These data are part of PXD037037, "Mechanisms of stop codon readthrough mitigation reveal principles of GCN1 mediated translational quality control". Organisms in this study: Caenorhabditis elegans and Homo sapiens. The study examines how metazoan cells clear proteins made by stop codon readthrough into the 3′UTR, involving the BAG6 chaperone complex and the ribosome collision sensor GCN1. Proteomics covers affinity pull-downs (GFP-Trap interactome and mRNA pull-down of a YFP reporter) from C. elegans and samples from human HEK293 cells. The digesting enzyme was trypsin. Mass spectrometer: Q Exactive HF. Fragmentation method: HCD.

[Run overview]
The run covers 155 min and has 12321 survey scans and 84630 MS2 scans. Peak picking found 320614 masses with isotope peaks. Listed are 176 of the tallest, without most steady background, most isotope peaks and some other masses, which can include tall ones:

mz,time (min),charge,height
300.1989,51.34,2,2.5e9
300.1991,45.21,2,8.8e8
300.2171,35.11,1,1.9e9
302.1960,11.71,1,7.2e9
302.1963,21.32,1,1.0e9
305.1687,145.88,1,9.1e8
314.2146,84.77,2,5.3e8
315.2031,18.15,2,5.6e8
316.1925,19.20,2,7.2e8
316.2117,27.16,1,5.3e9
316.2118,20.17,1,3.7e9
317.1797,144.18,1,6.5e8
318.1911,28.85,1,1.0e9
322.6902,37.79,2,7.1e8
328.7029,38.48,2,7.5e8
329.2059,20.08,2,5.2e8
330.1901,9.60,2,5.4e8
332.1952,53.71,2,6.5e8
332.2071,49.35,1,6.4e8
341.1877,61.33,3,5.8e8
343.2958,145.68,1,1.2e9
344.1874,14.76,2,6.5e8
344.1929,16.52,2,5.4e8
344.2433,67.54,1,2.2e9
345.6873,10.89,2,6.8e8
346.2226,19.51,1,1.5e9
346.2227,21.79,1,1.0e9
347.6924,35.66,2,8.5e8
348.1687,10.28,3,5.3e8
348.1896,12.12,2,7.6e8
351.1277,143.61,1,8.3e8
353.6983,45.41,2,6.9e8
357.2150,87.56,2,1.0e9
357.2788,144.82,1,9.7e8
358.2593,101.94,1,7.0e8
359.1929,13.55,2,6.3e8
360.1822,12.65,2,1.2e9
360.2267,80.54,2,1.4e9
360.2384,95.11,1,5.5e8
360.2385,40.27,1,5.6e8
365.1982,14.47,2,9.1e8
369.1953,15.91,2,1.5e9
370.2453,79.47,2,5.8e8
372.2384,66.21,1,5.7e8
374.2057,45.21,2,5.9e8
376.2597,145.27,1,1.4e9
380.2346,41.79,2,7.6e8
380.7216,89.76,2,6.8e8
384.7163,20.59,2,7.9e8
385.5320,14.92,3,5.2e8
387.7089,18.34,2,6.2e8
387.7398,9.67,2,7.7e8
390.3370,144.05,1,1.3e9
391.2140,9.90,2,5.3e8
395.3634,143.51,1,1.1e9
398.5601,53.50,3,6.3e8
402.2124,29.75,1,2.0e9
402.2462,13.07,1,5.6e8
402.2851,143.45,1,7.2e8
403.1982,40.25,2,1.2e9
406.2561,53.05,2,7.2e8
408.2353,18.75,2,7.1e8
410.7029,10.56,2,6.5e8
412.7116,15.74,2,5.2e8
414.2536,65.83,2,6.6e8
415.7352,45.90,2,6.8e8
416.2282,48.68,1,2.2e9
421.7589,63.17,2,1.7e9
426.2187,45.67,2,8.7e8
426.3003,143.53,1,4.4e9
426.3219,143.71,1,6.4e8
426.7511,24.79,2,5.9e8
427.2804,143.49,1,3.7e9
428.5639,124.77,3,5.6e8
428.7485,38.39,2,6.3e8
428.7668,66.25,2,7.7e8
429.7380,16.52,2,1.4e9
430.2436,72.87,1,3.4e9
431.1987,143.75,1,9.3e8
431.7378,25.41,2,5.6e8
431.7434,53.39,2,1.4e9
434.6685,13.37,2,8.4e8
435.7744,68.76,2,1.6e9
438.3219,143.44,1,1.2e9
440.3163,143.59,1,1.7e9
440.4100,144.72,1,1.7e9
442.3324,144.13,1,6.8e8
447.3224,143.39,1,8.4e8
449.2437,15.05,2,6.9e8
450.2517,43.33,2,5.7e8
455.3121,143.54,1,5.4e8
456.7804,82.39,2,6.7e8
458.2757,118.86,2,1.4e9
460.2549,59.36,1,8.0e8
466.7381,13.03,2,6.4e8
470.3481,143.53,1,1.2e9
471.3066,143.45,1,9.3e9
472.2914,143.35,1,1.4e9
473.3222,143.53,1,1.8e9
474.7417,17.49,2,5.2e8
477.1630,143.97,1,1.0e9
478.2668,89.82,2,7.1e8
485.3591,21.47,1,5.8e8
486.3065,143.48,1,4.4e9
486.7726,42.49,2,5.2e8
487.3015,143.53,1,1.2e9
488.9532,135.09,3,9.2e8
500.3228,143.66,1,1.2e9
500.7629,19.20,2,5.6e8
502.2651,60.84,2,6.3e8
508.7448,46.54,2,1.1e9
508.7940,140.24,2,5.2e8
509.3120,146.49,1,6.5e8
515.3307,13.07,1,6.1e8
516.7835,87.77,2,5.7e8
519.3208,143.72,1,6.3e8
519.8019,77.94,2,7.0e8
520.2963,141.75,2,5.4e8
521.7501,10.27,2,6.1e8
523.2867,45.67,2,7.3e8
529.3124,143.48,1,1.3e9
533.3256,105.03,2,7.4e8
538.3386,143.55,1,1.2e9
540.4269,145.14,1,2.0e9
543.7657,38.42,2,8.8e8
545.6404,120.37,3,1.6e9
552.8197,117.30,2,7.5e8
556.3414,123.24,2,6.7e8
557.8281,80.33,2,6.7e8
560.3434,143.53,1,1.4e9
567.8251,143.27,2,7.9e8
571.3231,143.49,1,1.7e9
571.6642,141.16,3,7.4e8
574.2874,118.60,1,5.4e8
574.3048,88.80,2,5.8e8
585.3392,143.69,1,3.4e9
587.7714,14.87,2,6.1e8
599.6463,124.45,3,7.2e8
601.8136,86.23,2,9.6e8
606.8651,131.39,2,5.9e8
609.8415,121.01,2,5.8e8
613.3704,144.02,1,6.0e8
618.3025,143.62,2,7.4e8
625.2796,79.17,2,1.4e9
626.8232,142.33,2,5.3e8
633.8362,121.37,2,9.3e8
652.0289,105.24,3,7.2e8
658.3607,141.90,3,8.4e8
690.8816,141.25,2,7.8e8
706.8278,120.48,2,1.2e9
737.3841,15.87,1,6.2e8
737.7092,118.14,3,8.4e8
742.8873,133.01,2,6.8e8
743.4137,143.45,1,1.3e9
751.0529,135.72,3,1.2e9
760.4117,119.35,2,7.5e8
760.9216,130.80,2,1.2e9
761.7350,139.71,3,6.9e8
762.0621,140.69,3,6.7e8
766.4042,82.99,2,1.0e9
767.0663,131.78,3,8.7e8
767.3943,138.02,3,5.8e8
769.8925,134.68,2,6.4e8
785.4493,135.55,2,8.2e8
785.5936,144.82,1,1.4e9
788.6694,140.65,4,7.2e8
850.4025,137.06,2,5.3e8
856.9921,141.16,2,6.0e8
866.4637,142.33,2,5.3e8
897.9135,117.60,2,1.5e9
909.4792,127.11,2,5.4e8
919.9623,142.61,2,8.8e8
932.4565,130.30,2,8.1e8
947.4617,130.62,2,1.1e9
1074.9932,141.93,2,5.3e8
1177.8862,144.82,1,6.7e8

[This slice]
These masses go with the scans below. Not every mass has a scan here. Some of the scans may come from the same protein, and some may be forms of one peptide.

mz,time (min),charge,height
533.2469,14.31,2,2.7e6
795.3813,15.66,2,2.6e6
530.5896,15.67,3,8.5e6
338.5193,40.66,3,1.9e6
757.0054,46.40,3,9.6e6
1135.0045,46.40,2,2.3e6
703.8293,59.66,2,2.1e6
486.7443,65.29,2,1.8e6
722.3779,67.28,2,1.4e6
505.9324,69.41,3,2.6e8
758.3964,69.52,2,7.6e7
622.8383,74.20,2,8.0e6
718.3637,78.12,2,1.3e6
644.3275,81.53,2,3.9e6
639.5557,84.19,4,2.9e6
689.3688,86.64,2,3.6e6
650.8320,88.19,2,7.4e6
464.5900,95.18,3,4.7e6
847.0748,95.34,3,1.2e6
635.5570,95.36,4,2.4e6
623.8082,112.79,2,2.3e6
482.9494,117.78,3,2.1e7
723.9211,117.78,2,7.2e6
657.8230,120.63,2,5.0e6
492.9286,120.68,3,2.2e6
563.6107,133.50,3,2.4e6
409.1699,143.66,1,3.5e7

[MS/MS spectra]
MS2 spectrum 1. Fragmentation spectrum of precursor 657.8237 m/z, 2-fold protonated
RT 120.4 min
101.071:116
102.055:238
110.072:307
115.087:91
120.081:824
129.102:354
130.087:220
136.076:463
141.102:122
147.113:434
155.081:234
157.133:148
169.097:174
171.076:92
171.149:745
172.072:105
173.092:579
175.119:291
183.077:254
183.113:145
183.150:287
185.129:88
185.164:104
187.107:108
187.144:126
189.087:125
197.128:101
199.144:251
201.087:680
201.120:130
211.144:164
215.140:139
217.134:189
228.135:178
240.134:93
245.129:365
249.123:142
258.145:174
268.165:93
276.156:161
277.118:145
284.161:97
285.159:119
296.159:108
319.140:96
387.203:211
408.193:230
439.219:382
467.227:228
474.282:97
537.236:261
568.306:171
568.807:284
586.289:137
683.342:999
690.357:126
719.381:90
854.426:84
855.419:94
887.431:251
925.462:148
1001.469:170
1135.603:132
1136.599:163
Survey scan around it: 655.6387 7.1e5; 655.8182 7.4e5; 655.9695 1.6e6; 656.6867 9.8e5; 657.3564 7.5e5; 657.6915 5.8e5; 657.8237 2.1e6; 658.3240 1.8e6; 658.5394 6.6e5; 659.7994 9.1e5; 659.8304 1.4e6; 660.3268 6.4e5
Fragment ions:
  102.055 a1
  120.081 immonium F
  129.102 y1-H2O
  130.087 y1-NH3
  136.076 immonium Y
  147.113 y1
  157.133 int. AL-CO
  172.072 int. NG
  173.092 a2
  183.077 b2-H2O
  185.129 int. AL
  201.087 b2
  217.134 int. FP-CO
  228.135 int. LN
  245.129 int. FP
  258.145 y2-H2O
  276.156 y2
  296.159 b3-H2O
  319.140 int. NGF
  408.193 int. PFY
  439.219 y3
  467.227 b5-H2O
  537.236 int. PFYE
  586.289 y4
  683.342 y5
  887.431 y7
  1001.469 y8
Peptide: EALNGFPFYEK (confidence 99%)

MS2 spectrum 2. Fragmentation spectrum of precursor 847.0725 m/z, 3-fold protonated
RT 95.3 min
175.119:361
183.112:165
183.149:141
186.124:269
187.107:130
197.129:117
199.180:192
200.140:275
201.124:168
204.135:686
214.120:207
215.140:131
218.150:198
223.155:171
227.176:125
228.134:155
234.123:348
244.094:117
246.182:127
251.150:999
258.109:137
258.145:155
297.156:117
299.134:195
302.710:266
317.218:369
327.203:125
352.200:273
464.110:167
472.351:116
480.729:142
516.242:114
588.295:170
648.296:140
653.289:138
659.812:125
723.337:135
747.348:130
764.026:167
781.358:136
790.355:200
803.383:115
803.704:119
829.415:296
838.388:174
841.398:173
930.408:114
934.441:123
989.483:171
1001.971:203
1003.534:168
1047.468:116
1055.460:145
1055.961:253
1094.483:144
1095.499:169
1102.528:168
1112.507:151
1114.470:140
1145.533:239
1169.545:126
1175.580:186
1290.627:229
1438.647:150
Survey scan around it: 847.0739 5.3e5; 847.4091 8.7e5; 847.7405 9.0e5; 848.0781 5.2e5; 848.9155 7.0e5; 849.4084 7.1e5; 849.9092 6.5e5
Fragment ions:
  186.124 y2-H2O
  187.107 y2-NH3
  204.135 y2
  223.155 a2
  251.150 b2
  317.218 y3
  352.200 b3
  480.729 b9++
  516.242 b10++
  588.295 y11++
  790.355 b7
  841.398 parent-NH3+++
  1003.534 y9
  1055.460 b20++
  1055.961 b20++ isotope
  1102.528 b11
  1175.580 y11
  1290.627 y12
Peptide: LHTGEHDLGAAFDGDGDRNMILGK (confidence 99%)

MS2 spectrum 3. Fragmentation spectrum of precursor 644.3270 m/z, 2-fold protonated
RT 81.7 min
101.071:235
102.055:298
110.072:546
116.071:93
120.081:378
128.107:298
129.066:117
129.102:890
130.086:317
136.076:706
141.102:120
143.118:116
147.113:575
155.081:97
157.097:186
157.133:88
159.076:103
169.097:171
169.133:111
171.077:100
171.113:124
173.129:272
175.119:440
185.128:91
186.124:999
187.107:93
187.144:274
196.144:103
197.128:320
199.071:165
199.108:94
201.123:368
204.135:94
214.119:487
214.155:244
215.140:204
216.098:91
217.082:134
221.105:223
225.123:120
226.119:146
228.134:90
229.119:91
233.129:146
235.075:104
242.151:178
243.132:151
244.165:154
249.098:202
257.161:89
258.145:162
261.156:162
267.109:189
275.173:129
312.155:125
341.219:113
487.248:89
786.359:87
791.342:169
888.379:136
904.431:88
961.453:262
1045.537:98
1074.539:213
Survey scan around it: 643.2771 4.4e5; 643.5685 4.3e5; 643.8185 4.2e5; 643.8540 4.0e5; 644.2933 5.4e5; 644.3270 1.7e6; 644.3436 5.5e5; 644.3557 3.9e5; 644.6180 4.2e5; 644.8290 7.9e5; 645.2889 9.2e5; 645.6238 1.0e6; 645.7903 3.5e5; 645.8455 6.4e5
Fragment ions:
  102.055 immonium E
  129.102 y1-H2O
  130.086 y1-NH3
  147.113 y1
  186.124 a2
  214.119 b2
  228.134 int. GLG
  341.219 int. IGLG
  791.342 y7
  904.431 y8
  961.453 y9
  1074.539 y10
Peptide: NVIGLGVEDEDK (confidence 90%)

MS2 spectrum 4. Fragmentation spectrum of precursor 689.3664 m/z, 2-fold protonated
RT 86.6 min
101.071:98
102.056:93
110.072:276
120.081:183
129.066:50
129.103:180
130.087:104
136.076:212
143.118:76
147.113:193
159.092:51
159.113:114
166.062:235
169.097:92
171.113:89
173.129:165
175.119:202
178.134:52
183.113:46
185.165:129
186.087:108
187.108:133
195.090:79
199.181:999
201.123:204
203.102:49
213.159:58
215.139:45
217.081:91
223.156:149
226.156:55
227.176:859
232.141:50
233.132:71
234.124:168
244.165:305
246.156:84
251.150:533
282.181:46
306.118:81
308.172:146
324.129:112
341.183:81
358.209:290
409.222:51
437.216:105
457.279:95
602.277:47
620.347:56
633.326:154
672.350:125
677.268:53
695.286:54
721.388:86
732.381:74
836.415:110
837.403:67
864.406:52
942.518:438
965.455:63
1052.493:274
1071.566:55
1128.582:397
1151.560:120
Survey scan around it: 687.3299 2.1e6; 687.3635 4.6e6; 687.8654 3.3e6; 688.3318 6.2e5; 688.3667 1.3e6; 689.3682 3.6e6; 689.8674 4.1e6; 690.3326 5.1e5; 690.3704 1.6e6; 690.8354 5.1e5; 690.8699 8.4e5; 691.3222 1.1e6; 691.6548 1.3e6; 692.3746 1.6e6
Fragment ions:
  102.056 immonium E
  129.103 y1-H2O
  130.087 y1-NH3
  136.076 immonium Y
  147.113 y1
  199.181 a2
  226.156 y2-H2O
  227.176 b2
  244.165 y2
  341.183 y3-NH3
  358.209 y3
  457.279 y4
  620.347 y5
  721.388 y6
  836.415 y7
  965.455 y8
  1052.493 y9
  1151.560 y10
Peptide: LLVSEDTYVNPK (confidence 99%)

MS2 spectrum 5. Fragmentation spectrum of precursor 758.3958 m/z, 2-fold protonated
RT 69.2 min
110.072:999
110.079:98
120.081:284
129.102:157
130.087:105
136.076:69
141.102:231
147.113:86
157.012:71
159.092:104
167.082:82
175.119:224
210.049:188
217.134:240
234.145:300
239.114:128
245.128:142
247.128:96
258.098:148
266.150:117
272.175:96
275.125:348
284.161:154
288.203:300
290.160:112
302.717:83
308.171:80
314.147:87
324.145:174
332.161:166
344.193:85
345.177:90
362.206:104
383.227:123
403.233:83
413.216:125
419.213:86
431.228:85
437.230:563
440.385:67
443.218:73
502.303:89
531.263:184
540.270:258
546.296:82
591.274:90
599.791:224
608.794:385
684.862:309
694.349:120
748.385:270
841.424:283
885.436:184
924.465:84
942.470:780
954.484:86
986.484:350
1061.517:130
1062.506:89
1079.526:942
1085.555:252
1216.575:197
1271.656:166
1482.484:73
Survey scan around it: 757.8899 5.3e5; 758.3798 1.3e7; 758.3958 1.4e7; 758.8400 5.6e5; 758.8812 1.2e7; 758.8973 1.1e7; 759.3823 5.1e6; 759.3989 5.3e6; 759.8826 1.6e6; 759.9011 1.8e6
Fragment ions:
  110.072 immonium H
  120.081 immonium F
  129.102 y1-H2O
  130.087 y1-NH3
  147.113 y1
  217.134 a2
  234.145 y2
  245.128 b2
  266.150 int. PSV-H2O
  284.161 int. PSV
  314.147 b3-H2O
  332.161 b3
  344.193 y3-H2O
  345.177 y3-NH3
  362.206 y3
  383.227 int. PSVV
  403.233 a4
  413.216 b8++
  431.228 b4
  443.218 y8++
  684.862 y13++
  748.385 y7
  885.436 y8
  986.484 y9
  1085.555 y10
  1271.656 y12
Peptide: FPSVVTHGESLQSK (confidence 99%)

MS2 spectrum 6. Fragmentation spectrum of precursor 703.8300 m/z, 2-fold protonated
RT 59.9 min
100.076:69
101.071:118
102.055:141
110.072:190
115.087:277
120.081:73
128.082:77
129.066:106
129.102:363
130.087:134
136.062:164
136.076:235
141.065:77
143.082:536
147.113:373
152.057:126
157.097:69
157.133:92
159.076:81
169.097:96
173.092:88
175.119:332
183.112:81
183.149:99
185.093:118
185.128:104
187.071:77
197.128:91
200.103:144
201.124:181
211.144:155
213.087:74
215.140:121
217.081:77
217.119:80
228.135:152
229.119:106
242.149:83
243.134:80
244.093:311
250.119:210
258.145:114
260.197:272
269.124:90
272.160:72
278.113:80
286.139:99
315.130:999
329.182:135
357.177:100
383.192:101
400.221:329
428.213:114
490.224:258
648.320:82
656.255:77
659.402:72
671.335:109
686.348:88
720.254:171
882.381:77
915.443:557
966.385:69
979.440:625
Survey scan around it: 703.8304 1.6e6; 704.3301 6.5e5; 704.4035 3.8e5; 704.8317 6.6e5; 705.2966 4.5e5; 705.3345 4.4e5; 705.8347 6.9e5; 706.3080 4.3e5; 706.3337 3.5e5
Fragment ions:
  115.087 a2
  129.102 y1-H2O
  130.087 y1-NH3
  143.082 b2
  147.113 y1
  200.103 b3
  244.093 int. AGD
  260.197 y2
  286.139 int. GDI
  315.130 b4
  357.177 int. AGDI
  383.192 int. GDIP
  400.221 a5
  428.213 b5
  490.224 y9++
  648.320 y6
  882.381 y8
  915.443 y9-CH4SO
  979.440 y9
Peptide: AAGDIPSM(ox)SADDLK (confidence 98%)

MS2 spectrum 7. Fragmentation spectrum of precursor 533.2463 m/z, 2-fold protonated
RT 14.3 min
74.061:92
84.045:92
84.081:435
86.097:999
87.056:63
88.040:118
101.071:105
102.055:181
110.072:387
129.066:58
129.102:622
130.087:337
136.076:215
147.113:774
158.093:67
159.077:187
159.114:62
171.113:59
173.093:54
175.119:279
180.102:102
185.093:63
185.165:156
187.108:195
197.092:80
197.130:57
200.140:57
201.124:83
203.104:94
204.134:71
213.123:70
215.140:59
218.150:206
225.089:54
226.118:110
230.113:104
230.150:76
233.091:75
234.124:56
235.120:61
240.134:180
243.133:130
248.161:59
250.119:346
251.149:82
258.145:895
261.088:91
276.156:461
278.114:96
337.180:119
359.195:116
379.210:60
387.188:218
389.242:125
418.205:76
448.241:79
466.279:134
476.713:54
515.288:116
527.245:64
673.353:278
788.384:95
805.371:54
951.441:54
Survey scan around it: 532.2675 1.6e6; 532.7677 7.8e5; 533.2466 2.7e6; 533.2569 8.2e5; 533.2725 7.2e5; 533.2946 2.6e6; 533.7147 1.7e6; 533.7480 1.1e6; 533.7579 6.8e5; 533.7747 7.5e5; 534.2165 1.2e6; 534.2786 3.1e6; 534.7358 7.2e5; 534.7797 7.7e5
Fragment ions:
  84.045 immonium Q-NH3
  84.081 immonium K-NH3
  87.056 a1
  88.040 immonium D
  101.071 immonium Q
  129.102 y1-H2O
  130.087 y1-NH3
  136.076 immonium Y
  147.113 y1
  250.119 a2
  261.088 b2-NH3
  278.114 b2
  337.180 y5++
  448.241 y3
  527.245 int. DPQK(cm)
  673.353 y5
  788.384 y6
  951.441 y7
Peptide: NYDPQK(cm)DK (confidence 75%)

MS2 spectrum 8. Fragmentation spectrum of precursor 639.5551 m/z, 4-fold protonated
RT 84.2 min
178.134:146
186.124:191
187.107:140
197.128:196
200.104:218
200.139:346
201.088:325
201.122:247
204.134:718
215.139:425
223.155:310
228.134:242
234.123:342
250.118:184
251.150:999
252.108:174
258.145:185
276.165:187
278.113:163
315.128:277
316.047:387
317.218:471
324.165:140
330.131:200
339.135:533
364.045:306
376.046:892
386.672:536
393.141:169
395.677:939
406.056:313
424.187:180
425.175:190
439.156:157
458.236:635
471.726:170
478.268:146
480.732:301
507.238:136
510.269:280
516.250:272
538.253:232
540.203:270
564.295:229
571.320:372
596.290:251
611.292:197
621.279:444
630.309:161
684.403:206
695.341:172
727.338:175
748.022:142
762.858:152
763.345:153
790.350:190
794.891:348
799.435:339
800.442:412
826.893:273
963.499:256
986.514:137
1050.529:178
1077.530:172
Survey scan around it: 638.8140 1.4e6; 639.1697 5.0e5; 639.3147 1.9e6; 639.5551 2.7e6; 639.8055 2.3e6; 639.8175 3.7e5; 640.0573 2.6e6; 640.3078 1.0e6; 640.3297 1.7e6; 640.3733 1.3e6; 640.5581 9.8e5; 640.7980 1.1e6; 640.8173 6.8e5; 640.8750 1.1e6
Compared with scan 2, this peptide measures about 16.00 Da heavier. Recurring here: that scan's b2, b7, b9++, b10++, y2 and y3. Shifted by that mass, divided by the ion's charge: scan 2's y11++ to 596.290.
Fragment ions:
  186.124 y2-H2O
  187.107 y2-NH3
  200.104 int. GAA
  204.134 y2
  223.155 a2
  251.150 b2
  317.218 y3
  386.672 b7-H2O++
  395.677 b7++
  425.175 int. HTGE
  439.156 int. GEHD
  471.726 b9-H2O++
  478.268 y9-CH4SO++
  480.732 b9++
  507.238 b10-H2O++
  510.269 y9++
  516.250 b10++
  564.295 y11-CH4SO++
  596.290 y11++
  695.341 y13-CH4SO++
  727.338 y13++
  762.858 y14++
  790.350 b7
  794.891 y16-CH4SO++
  826.893 y16++
Peptide: LHTGEHDLGAAFDGDGDRNM(ox)ILGK (confidence 90%)
Likely also present: AENYDILPADR (2+, m/z 638.81): b2 201.088, b3 315.128, y4 458.236, y5 571.320, y6 684.403, y7 799.435

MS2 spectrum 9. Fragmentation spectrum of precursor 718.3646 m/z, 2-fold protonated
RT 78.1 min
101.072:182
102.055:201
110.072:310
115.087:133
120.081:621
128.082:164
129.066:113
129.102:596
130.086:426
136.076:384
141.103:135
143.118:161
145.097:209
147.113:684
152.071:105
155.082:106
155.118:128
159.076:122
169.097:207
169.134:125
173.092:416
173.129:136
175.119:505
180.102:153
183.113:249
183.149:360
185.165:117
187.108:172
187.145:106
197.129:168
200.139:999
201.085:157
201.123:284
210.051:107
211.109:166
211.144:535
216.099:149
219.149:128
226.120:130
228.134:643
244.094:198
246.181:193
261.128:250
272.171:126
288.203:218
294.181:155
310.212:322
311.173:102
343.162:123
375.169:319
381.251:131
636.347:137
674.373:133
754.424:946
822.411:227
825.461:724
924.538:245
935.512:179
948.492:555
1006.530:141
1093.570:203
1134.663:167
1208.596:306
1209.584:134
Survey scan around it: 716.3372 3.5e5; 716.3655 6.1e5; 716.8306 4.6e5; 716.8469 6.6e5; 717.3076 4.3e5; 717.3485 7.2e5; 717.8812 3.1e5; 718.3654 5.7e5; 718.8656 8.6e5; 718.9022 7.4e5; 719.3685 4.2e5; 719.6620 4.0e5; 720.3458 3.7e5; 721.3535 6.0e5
Fragment ions:
  120.081 immonium F
  129.102 y1-H2O
  130.086 y1-NH3
  147.113 y1
  200.139 a2
  211.109 b2-NH3
  228.134 b2
  294.181 y2
  343.162 b3
  636.347 y5
  822.411 y7
  1006.530 y9
  1093.570 y10
  1208.596 y11
Peptide: NLDSAIADRDAFK (confidence 99%)

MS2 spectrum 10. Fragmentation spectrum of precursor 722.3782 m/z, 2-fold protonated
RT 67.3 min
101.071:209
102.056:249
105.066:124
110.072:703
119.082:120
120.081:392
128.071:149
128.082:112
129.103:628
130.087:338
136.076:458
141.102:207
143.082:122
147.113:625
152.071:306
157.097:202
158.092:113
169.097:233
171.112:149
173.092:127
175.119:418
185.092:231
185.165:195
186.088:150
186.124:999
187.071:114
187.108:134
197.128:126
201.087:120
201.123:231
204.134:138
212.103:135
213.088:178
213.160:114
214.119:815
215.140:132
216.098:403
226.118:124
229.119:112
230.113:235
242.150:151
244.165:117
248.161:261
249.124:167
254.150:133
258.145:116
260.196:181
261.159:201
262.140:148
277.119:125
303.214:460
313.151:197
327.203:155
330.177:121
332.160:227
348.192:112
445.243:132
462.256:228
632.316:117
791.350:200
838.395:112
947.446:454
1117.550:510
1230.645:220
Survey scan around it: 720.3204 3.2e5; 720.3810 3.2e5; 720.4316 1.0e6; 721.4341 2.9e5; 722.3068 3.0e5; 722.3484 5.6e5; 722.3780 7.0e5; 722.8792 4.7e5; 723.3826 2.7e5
Against scan 3, this peptide measures about 156.10 Da heavier. Recurring here: scan 3's b2. Shifted by that mass: scan 3's y1 to 303.214 (y2 here), y7 to 947.446 (y8 here), y9 to 1117.550 (y10 here), y10 to 1230.645 (y11 here).
Fragment ions:
  102.056 immonium E
  158.092 y1-NH3
  175.119 y1
  186.124 a2
  214.119 b2
  303.214 y2
  327.203 b3
  791.350 y6
  947.446 y8
  1117.550 y10
  1230.645 y11
Peptide: NVIGLGVEDEDKR (confidence 99%)

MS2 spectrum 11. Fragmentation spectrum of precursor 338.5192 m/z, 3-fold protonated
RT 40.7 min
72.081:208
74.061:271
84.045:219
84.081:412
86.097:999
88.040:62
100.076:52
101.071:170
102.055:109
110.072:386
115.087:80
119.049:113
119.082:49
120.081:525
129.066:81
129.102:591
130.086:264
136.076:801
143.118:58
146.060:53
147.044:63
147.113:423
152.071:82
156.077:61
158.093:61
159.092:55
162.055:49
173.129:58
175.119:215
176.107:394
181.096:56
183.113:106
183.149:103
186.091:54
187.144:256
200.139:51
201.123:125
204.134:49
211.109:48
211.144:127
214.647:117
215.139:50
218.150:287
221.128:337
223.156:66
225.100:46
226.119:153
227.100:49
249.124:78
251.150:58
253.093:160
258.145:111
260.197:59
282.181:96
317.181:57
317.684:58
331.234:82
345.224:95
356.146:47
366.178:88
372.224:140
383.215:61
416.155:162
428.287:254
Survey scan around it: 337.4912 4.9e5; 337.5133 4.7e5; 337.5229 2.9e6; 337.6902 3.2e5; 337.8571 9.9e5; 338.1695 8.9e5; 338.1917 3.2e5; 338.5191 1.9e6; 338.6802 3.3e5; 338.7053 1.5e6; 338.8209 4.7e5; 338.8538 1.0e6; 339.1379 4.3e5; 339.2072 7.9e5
Fragment ions: none
Peptide: none found

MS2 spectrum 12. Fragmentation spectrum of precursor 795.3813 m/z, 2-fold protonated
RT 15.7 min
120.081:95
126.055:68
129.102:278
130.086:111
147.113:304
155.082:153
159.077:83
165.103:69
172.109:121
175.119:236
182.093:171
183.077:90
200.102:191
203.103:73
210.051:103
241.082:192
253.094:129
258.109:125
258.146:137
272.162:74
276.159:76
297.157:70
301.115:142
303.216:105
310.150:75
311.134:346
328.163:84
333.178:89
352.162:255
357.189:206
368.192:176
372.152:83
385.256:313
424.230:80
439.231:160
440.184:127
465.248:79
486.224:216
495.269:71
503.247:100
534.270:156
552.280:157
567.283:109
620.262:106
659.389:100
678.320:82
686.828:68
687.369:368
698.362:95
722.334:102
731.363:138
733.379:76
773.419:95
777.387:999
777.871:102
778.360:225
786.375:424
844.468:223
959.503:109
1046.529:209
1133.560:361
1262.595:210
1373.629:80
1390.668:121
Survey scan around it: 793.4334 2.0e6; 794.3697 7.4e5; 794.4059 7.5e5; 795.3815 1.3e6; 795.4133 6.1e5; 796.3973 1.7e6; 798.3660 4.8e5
Fragment ions:
  129.102 y1-H2O
  130.086 y1-NH3
  147.113 y1
  172.109 a2
  182.093 b2-H2O
  183.077 b2-NH3
  200.102 b2
  301.115 int. DAN
  303.216 y2
  310.150 b3-H2O
  311.134 b3-NH3
  328.163 b3
  440.184 b4-NH3
  567.283 y10++
  659.389 y5
  686.828 y12-H2O++
  722.334 b13++
  731.363 y13++
  773.419 y6
  786.375 parent-H2O++
  844.468 y7
  959.503 y8
  1046.529 y9
  1133.560 y10
  1262.595 y11
  1373.629 y12-NH3
  1390.668 y12
Peptide: QAQESSDANLNERK (confidence 99%)

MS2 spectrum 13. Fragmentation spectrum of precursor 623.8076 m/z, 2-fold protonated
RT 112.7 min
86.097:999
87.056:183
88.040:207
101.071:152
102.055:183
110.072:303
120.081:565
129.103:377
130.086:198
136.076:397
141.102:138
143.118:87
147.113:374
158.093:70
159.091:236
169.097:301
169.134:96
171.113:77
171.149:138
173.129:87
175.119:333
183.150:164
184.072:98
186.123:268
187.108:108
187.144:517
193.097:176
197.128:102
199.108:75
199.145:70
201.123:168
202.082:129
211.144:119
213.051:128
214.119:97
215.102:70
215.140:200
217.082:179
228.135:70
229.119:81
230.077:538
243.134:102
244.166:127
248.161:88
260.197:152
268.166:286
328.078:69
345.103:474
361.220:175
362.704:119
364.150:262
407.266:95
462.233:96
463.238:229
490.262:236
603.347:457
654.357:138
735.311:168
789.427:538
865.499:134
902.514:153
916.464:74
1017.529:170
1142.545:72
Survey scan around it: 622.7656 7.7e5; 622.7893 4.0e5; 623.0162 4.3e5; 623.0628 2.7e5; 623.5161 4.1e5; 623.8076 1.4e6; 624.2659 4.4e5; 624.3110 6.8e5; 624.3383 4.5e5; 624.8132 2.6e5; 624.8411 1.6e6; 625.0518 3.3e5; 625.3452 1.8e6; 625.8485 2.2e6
Fragment ions:
  86.097 immonium L/I
  87.056 a1
  88.040 immonium D
  102.055 immonium E
  158.093 y1-NH3
  159.091 immonium W
  175.119 y1
  202.082 a2
  213.051 b2-NH3
  230.077 b2
  328.078 b3-NH3
  345.103 b3
  361.220 y3
  490.262 y4
  603.347 y5
  789.427 y6
  902.514 y7
  1017.529 y8
Peptide: NDDLWLESVR (confidence 99%)

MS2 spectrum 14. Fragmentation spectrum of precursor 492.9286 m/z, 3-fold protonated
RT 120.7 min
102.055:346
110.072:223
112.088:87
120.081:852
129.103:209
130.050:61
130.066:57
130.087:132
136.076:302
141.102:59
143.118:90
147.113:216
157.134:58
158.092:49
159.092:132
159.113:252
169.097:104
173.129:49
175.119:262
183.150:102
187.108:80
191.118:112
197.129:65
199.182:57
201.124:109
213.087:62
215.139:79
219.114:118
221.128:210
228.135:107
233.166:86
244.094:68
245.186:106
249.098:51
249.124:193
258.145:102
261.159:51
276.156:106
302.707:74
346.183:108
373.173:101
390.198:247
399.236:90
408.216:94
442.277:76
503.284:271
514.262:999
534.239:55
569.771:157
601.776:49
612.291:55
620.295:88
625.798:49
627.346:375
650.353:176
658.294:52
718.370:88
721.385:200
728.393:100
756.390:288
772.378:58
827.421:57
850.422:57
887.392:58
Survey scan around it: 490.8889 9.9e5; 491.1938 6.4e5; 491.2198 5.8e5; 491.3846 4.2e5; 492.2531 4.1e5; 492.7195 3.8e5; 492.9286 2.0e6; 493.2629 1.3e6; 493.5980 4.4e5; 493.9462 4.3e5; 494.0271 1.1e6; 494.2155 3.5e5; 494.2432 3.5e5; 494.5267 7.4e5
Fragment ions:
  102.055 immonium E
  112.088 immonium R-NH3
  120.081 immonium F
  129.103 y1-H2O
  130.066 y2-NH3++
  130.087 y1-NH3
  147.113 y1
  191.118 b3-H2O++
  219.114 int. AF
  228.135 int. LN
  233.166 int. FL-CO
  244.094 int. NE
  249.124 b4-NH3++
  258.145 y2-H2O
  261.159 int. FL
  276.156 y2
  373.173 y3-NH3
  390.198 y3
  399.236 b3
  503.284 y4
  514.262 b4
  627.346 b5
  650.353 y5
  721.385 y6
  728.393 a6
  756.390 b6
  827.421 b7
Peptide: RIEDLEAFLNEK (confidence 99%)

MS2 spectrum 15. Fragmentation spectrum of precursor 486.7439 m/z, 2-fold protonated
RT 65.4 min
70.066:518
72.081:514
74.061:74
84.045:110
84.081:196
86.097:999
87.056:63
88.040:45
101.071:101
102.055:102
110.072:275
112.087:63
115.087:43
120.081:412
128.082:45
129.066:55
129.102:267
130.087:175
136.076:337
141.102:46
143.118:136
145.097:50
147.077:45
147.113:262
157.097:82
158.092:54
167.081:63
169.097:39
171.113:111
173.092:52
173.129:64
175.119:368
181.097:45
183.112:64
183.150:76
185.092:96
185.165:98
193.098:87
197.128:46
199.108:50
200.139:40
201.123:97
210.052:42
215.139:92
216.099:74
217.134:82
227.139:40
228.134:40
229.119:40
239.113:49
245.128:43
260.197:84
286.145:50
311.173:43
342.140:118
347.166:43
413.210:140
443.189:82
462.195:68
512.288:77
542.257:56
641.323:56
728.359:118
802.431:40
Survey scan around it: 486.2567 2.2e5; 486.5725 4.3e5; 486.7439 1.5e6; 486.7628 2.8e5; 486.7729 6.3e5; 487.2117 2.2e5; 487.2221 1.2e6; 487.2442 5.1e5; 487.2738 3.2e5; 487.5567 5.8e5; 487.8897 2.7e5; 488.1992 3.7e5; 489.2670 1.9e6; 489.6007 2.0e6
Against scan 5, the neutral mass is about 543.30 Da lighter. The peaks in common include that scan's b2 and b8++. Shifted by that mass: that scan's y8 to 342.140 (y3 here), y9 to 443.189 (y4 here), y10 to 542.257 (y5 here), y12 to 728.359 (y7 here).
Fragment ions:
  70.066 immonium P
  72.081 immonium V
  74.061 immonium T
  84.045 immonium E-H2O
  102.055 immonium E
  110.072 immonium H
  120.081 immonium F
  217.134 a2
  245.128 b2
  342.140 y3
  413.210 b8++
  443.189 y4
  512.288 b5-H2O
  542.257 y5
  641.323 y6
  728.359 y7
Peptide: FPSVVTHGE (confidence 90%)

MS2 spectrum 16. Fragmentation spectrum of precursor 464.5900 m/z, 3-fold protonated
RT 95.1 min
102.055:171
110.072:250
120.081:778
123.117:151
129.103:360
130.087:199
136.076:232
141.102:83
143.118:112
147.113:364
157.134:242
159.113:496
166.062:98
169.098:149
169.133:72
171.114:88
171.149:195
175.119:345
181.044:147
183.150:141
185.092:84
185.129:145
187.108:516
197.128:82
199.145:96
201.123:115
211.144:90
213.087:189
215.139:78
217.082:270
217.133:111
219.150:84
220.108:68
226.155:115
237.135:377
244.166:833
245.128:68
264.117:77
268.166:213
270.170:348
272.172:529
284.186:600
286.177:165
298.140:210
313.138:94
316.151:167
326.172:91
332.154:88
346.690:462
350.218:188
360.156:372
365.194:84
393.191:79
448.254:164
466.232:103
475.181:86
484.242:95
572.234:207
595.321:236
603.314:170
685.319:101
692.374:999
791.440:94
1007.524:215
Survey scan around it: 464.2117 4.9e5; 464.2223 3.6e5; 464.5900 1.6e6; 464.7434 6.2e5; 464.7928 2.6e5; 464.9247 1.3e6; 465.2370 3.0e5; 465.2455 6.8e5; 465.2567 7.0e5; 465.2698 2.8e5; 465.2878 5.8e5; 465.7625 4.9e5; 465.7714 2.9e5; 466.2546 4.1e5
Fragment ions:
  102.055 immonium E
  120.081 immonium F
  159.113 a2
  169.098 b2-H2O
  175.119 y1
  187.108 b2
  268.166 b3-H2O
  286.177 b3
  298.140 int. VSE-H2O
  316.151 int. VSE
  326.172 int. EVP
  346.690 y5++
  448.254 y3
  595.321 y4
  692.374 y5
  791.440 y6
  1007.524 y8
Peptide: VSVVSEVPFSK(cm)R (confidence 75%)

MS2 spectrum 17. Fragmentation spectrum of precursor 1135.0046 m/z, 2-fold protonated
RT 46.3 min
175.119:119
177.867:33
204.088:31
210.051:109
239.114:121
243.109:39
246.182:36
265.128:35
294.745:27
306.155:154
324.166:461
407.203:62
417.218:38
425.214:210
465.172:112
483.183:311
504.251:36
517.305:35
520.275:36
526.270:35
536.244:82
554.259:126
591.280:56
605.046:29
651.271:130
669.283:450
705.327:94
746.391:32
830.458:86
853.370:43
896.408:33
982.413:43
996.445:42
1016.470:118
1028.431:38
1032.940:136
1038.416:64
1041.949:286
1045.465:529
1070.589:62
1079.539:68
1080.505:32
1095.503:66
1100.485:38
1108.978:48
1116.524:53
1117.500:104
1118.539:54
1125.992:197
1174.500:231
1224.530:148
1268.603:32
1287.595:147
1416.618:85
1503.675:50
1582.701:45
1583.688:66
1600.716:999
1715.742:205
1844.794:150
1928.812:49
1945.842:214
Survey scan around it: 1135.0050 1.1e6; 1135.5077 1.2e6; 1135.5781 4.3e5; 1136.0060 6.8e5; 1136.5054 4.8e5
Fragment ions:
  175.119 y1
  239.114 int. HT
  243.109 int. GGGA
  306.155 b3-H2O
  324.166 b3
  407.203 b4-H2O
  417.218 y5
  425.214 b4
  483.183 int. HTED
  504.251 y6
  536.244 b5-H2O
  554.259 b5
  591.280 y7
  651.271 b6-H2O
  669.283 b6
  705.327 y8
  853.370 b8
  982.413 b9
  1028.431 y11-NH3
  1032.940 y20-H2O++
  1041.949 y20++
  1045.465 y11
  1095.503 b10
  1125.992 parent-H2O++
  1174.500 y12
  1224.530 b11
  1287.595 y13
  1416.618 y14
  1503.675 y15
  1582.701 y16-H2O
  1583.688 y16-NH3
  1600.716 y16
  1715.742 y17
  1844.794 y18
  1928.812 y19-NH3
  1945.842 y19
Peptide: SVHTEDPSEIEPNENSSGGGAR (confidence 99%)

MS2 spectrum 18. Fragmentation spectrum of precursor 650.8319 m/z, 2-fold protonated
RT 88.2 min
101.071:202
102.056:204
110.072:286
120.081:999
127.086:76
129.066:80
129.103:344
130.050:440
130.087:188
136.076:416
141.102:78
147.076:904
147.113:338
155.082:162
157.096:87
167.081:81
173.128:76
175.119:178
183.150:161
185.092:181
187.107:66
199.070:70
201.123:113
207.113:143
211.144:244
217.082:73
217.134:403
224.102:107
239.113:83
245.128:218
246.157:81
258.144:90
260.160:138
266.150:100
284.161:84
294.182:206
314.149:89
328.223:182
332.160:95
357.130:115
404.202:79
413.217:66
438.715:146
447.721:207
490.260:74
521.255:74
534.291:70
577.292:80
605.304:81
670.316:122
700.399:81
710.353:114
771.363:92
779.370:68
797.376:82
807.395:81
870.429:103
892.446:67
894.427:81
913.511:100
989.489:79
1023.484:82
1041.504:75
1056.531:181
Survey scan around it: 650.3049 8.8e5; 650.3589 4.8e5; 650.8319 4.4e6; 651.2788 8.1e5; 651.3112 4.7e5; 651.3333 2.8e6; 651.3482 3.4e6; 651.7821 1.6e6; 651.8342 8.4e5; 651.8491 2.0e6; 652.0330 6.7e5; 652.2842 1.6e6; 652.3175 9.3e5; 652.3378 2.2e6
Against scan 5, the neutral mass is about 215.13 Da lighter. Recurring here: scan 5's b2, b3 and b8++. Shifted by that mass: scan 5's y3 to 147.076 (y1 here), y8 to 670.316 (y6 here), y9 to 771.363 (y7 here), y10 to 870.429 (y8 here), y12 to 1056.531 (y10 here).
Fragment ions:
  101.071 immonium Q
  102.056 immonium E
  110.072 immonium H
  120.081 immonium F
  129.066 y1-H2O
  130.050 y1-NH3
  147.076 y1
  157.096 int. PS-CO
  167.081 int. PS-H2O
  173.128 int. VT-CO
  185.092 int. PS
  187.107 int. SV
  199.070 int. ES-H2O
  201.123 int. VT
  217.082 int. ES
  217.134 a2
  239.113 int. TH
  245.128 b2
  260.160 y2
  266.150 int. PSV-H2O
  284.161 int. PSV
  314.149 b3-H2O
  332.160 b3
  413.217 b8++
  521.255 b10++
  577.292 y11++
  670.316 y6
  771.363 y7
  870.429 y8
  1023.484 b10-H2O
  1041.504 b10
  1056.531 y10
Peptide: FPSVVTHGESLQ (confidence 99%)

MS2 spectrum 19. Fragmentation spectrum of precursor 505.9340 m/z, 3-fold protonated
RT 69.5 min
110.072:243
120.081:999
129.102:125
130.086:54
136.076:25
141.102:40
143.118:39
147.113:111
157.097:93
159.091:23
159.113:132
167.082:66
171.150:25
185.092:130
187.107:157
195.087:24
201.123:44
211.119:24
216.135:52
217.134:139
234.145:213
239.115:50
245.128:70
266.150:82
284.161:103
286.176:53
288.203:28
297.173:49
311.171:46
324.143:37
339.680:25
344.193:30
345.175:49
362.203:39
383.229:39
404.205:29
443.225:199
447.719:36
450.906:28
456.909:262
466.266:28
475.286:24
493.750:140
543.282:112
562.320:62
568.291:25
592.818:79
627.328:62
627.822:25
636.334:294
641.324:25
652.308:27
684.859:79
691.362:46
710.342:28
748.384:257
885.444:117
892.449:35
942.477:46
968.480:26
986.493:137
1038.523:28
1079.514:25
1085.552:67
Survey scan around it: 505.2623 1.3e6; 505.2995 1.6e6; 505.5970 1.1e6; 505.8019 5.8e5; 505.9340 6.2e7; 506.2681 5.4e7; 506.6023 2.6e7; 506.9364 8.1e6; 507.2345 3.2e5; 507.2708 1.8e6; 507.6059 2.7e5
The same neutral mass as scan 5, in a different charge state and at about the same time. Recurring here: that scan's y2, y3, y7, y8, y8++, y9, y10 and y13++.
Fragment ions:
  110.072 immonium H
  120.081 immonium F
  129.102 y1-H2O
  130.086 y1-NH3
  147.113 y1
  157.097 int. PS-CO
  159.113 int. SV-CO
  167.082 int. PS-H2O
  185.092 int. PS
  187.107 int. SV
  195.087 int. HG
  201.123 int. VT
  211.119 int. TH-CO
  216.135 y2-H2O
  217.134 a2
  234.145 y2
  239.115 int. TH
  245.128 b2
  266.150 int. PSV-H2O
  284.161 int. PSV
  286.176 int. SVV
  344.193 y3-H2O
  345.175 y3-NH3
  362.203 y3
  383.229 int. PSVV
  443.225 y8++
  456.909 y13+++
  475.286 y4
  493.750 y9++
  543.282 y10++
  562.320 y5
  592.818 y11++
  627.328 y12-H2O++
  627.822 y12-NH3++
  636.334 y12++
  684.859 y13++
  691.362 y6
  748.384 y7
  885.444 y8
  968.480 y9-H2O
  986.493 y9
  1085.552 y10
Peptide: FPSVVTHGESLQSK (confidence 99%)

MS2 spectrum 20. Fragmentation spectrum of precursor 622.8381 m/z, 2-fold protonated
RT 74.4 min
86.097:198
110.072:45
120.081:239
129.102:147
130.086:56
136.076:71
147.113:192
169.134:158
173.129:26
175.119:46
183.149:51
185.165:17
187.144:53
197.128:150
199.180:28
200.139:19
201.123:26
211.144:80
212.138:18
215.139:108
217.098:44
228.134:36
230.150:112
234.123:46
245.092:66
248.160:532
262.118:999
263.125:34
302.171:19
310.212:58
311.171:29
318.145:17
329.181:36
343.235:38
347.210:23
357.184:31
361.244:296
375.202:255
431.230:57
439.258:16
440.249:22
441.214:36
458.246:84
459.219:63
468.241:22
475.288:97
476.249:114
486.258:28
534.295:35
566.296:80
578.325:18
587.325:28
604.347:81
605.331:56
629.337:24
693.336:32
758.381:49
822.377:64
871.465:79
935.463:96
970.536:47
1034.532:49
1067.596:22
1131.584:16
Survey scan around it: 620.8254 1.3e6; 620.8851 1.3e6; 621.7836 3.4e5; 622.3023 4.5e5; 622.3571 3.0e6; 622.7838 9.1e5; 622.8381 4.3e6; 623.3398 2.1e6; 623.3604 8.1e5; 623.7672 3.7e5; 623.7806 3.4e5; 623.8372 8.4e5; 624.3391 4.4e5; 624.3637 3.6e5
Fragment ions:
  86.097 immonium L/I
  175.119 y1
  183.149 a2
  211.144 b2
  310.212 b3
  534.295 y10-CH4SO++
  566.296 y10++
  629.337 y6-CH4SO
  693.336 y6
  758.381 y7-CH4SO
  822.377 y7
  871.465 y8-CH4SO
  935.463 y8
  970.536 y9-CH4SO
  1034.532 y9
  1131.584 y10
Peptide: IPVIENM(ox)GVTR (confidence 90%)

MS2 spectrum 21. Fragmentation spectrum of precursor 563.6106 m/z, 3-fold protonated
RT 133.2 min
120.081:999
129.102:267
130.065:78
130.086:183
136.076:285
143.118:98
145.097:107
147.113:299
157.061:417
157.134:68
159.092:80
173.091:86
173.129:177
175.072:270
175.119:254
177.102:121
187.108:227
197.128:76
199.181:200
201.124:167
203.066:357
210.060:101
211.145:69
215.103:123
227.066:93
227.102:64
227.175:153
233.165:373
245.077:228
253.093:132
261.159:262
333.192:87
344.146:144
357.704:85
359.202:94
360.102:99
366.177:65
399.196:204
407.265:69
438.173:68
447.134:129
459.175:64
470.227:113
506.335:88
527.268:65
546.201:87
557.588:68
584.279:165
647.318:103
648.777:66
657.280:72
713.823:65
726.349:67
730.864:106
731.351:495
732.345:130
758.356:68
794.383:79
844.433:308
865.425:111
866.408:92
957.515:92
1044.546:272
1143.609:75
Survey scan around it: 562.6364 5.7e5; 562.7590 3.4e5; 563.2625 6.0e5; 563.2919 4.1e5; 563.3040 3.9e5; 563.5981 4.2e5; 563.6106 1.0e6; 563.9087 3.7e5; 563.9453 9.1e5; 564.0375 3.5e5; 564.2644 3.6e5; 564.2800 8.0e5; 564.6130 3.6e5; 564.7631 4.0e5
Fragment ions:
  120.081 immonium F
  129.102 y1-H2O
  130.086 y1-NH3
  147.113 y1
  175.072 a2
  203.066 b2
  344.146 int. EDV
  360.102 int. DED
  366.177 y6++
  399.196 y3
  438.173 int. NAHD
  447.134 b4
  459.175 int. DEDV
  470.227 y4
  546.201 b5
  584.279 y5
  731.351 y6
  844.433 y7
  957.515 y8
  1044.546 y9
  1143.609 y10
Peptide: SDEDVVSIIFNAHDK (confidence 99%)

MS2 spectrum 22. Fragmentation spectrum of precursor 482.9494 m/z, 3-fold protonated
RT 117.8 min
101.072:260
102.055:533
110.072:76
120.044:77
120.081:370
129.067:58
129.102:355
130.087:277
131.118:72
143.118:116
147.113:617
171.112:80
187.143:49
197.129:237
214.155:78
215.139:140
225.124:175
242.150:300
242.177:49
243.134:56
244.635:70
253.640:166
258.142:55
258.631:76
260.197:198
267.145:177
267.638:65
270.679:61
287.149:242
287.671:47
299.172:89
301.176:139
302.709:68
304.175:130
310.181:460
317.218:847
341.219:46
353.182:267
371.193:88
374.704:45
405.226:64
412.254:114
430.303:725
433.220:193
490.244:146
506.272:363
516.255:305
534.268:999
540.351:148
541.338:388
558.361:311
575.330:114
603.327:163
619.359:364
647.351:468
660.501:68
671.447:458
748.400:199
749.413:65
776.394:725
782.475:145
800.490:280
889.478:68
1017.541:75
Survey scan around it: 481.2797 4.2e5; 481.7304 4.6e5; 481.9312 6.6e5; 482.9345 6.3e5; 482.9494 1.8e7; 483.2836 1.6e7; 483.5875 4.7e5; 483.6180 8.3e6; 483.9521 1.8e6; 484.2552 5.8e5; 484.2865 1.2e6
Fragment ions:
  101.072 immonium Q
  102.055 immonium E
  120.081 immonium F
  129.102 y1-H2O
  130.087 y1-NH3
  143.118 int. IG-CO
  147.113 y1
  171.112 int. IG
  187.143 int. TI-CO
  197.129 int. TI-H2O
  214.155 int. LQ-CO
  215.139 int. TI
  225.124 int. IE-H2O
  242.150 int. LQ
  243.134 int. IE
  258.631 b4-H2O++
  260.197 y2
  267.638 b4++
  287.149 b2-NH3
  299.172 int. QIG
  304.175 b2
  317.218 y3
  353.182 int. ELQ-H2O
  371.193 int. ELQ
  405.226 a3
  412.254 int. LQIG
  430.303 y4
  433.220 b3
  506.272 a4
  516.255 b4-H2O
  534.268 b4
  541.338 y5-NH3
  558.361 y5
  619.359 a5
  647.351 b5
  671.447 y6
  748.400 a6
  776.394 b6
  782.475 y7-H2O
  800.490 y7
  889.478 b7
  1017.541 b8
Peptide: FRETIELQIGLK (confidence 99%)

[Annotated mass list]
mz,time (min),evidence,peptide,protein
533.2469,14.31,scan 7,NYDPQK(cm)DK (uncertain),"rpl-10a (or a close relative), if the peptide is right"
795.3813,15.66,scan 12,QAQESSDANLNERK,gtbp-1
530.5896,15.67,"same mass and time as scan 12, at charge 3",QAQESSDANLNERK,gtbp-1
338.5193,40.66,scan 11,unknown,-
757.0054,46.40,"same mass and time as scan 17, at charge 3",SVHTEDPSEIEPNENSSGGGAR,mog-2
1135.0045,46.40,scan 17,SVHTEDPSEIEPNENSSGGGAR,mog-2
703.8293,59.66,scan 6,AAGDIPSM(ox)SADDLK,rpl-10a
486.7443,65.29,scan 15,FPSVVTHGE,rpl-10a
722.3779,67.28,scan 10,NVIGLGVEDEDKR,prp-6
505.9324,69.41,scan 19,FPSVVTHGESLQSK,rpl-10a
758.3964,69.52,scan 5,FPSVVTHGESLQSK,rpl-10a
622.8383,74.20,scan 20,IPVIENM(ox)GVTR,mog-2
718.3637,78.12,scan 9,NLDSAIADRDAFK,morc-1
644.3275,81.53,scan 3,NVIGLGVEDEDK,prp-6
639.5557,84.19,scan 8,LHTGEHDLGAAFDGDGDRNM(ox)ILGK,pgm-1
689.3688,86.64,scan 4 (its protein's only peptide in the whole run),LLVSEDTYVNPK,fbxl-2 (rests on one peptide)
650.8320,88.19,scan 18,FPSVVTHGESLQ,rpl-10a
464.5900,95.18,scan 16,VSVVSEVPFSK(cm)R (uncertain),"rpl-22, if the peptide is right"
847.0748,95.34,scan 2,LHTGEHDLGAAFDGDGDRNMILGK,pgm-1
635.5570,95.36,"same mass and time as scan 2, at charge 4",LHTGEHDLGAAFDGDGDRNMILGK,pgm-1
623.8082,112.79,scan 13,NDDLWLESVR,prp-6
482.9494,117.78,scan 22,FRETIELQIGLK,rpl-10a
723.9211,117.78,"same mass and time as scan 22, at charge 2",FRETIELQIGLK,rpl-10a
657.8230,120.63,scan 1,EALNGFPFYEK,rnp-2
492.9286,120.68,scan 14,RIEDLEAFLNEK,rpl-22
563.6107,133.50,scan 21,SDEDVVSIIFNAHDK,ZK643.5
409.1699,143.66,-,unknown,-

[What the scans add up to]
- Scans 3, 10 and 13: 3 peptides of Pre-mRNA-processing factor 6 (prp-6, Q9GRZ2). These scans cover residues 554-566 and 803-812 of its 968 residues.
- Scans 5, 6, 15, 18, 19 and 22: 5 peptides of Large ribosomal subunit protein uL1 (rpl-10a, Q9N4I4). These scans cover residues 27-38, 77-90 and 133-146 of its 216 residues. Scan 7 may belong here too.
- Scans 17 and 20: 2 peptides of Probable U2 small nuclear ribonucleoprotein A' (mog-2, Q9BLB6). These scans cover residues 31-41 and 177-198 of its 253 residues.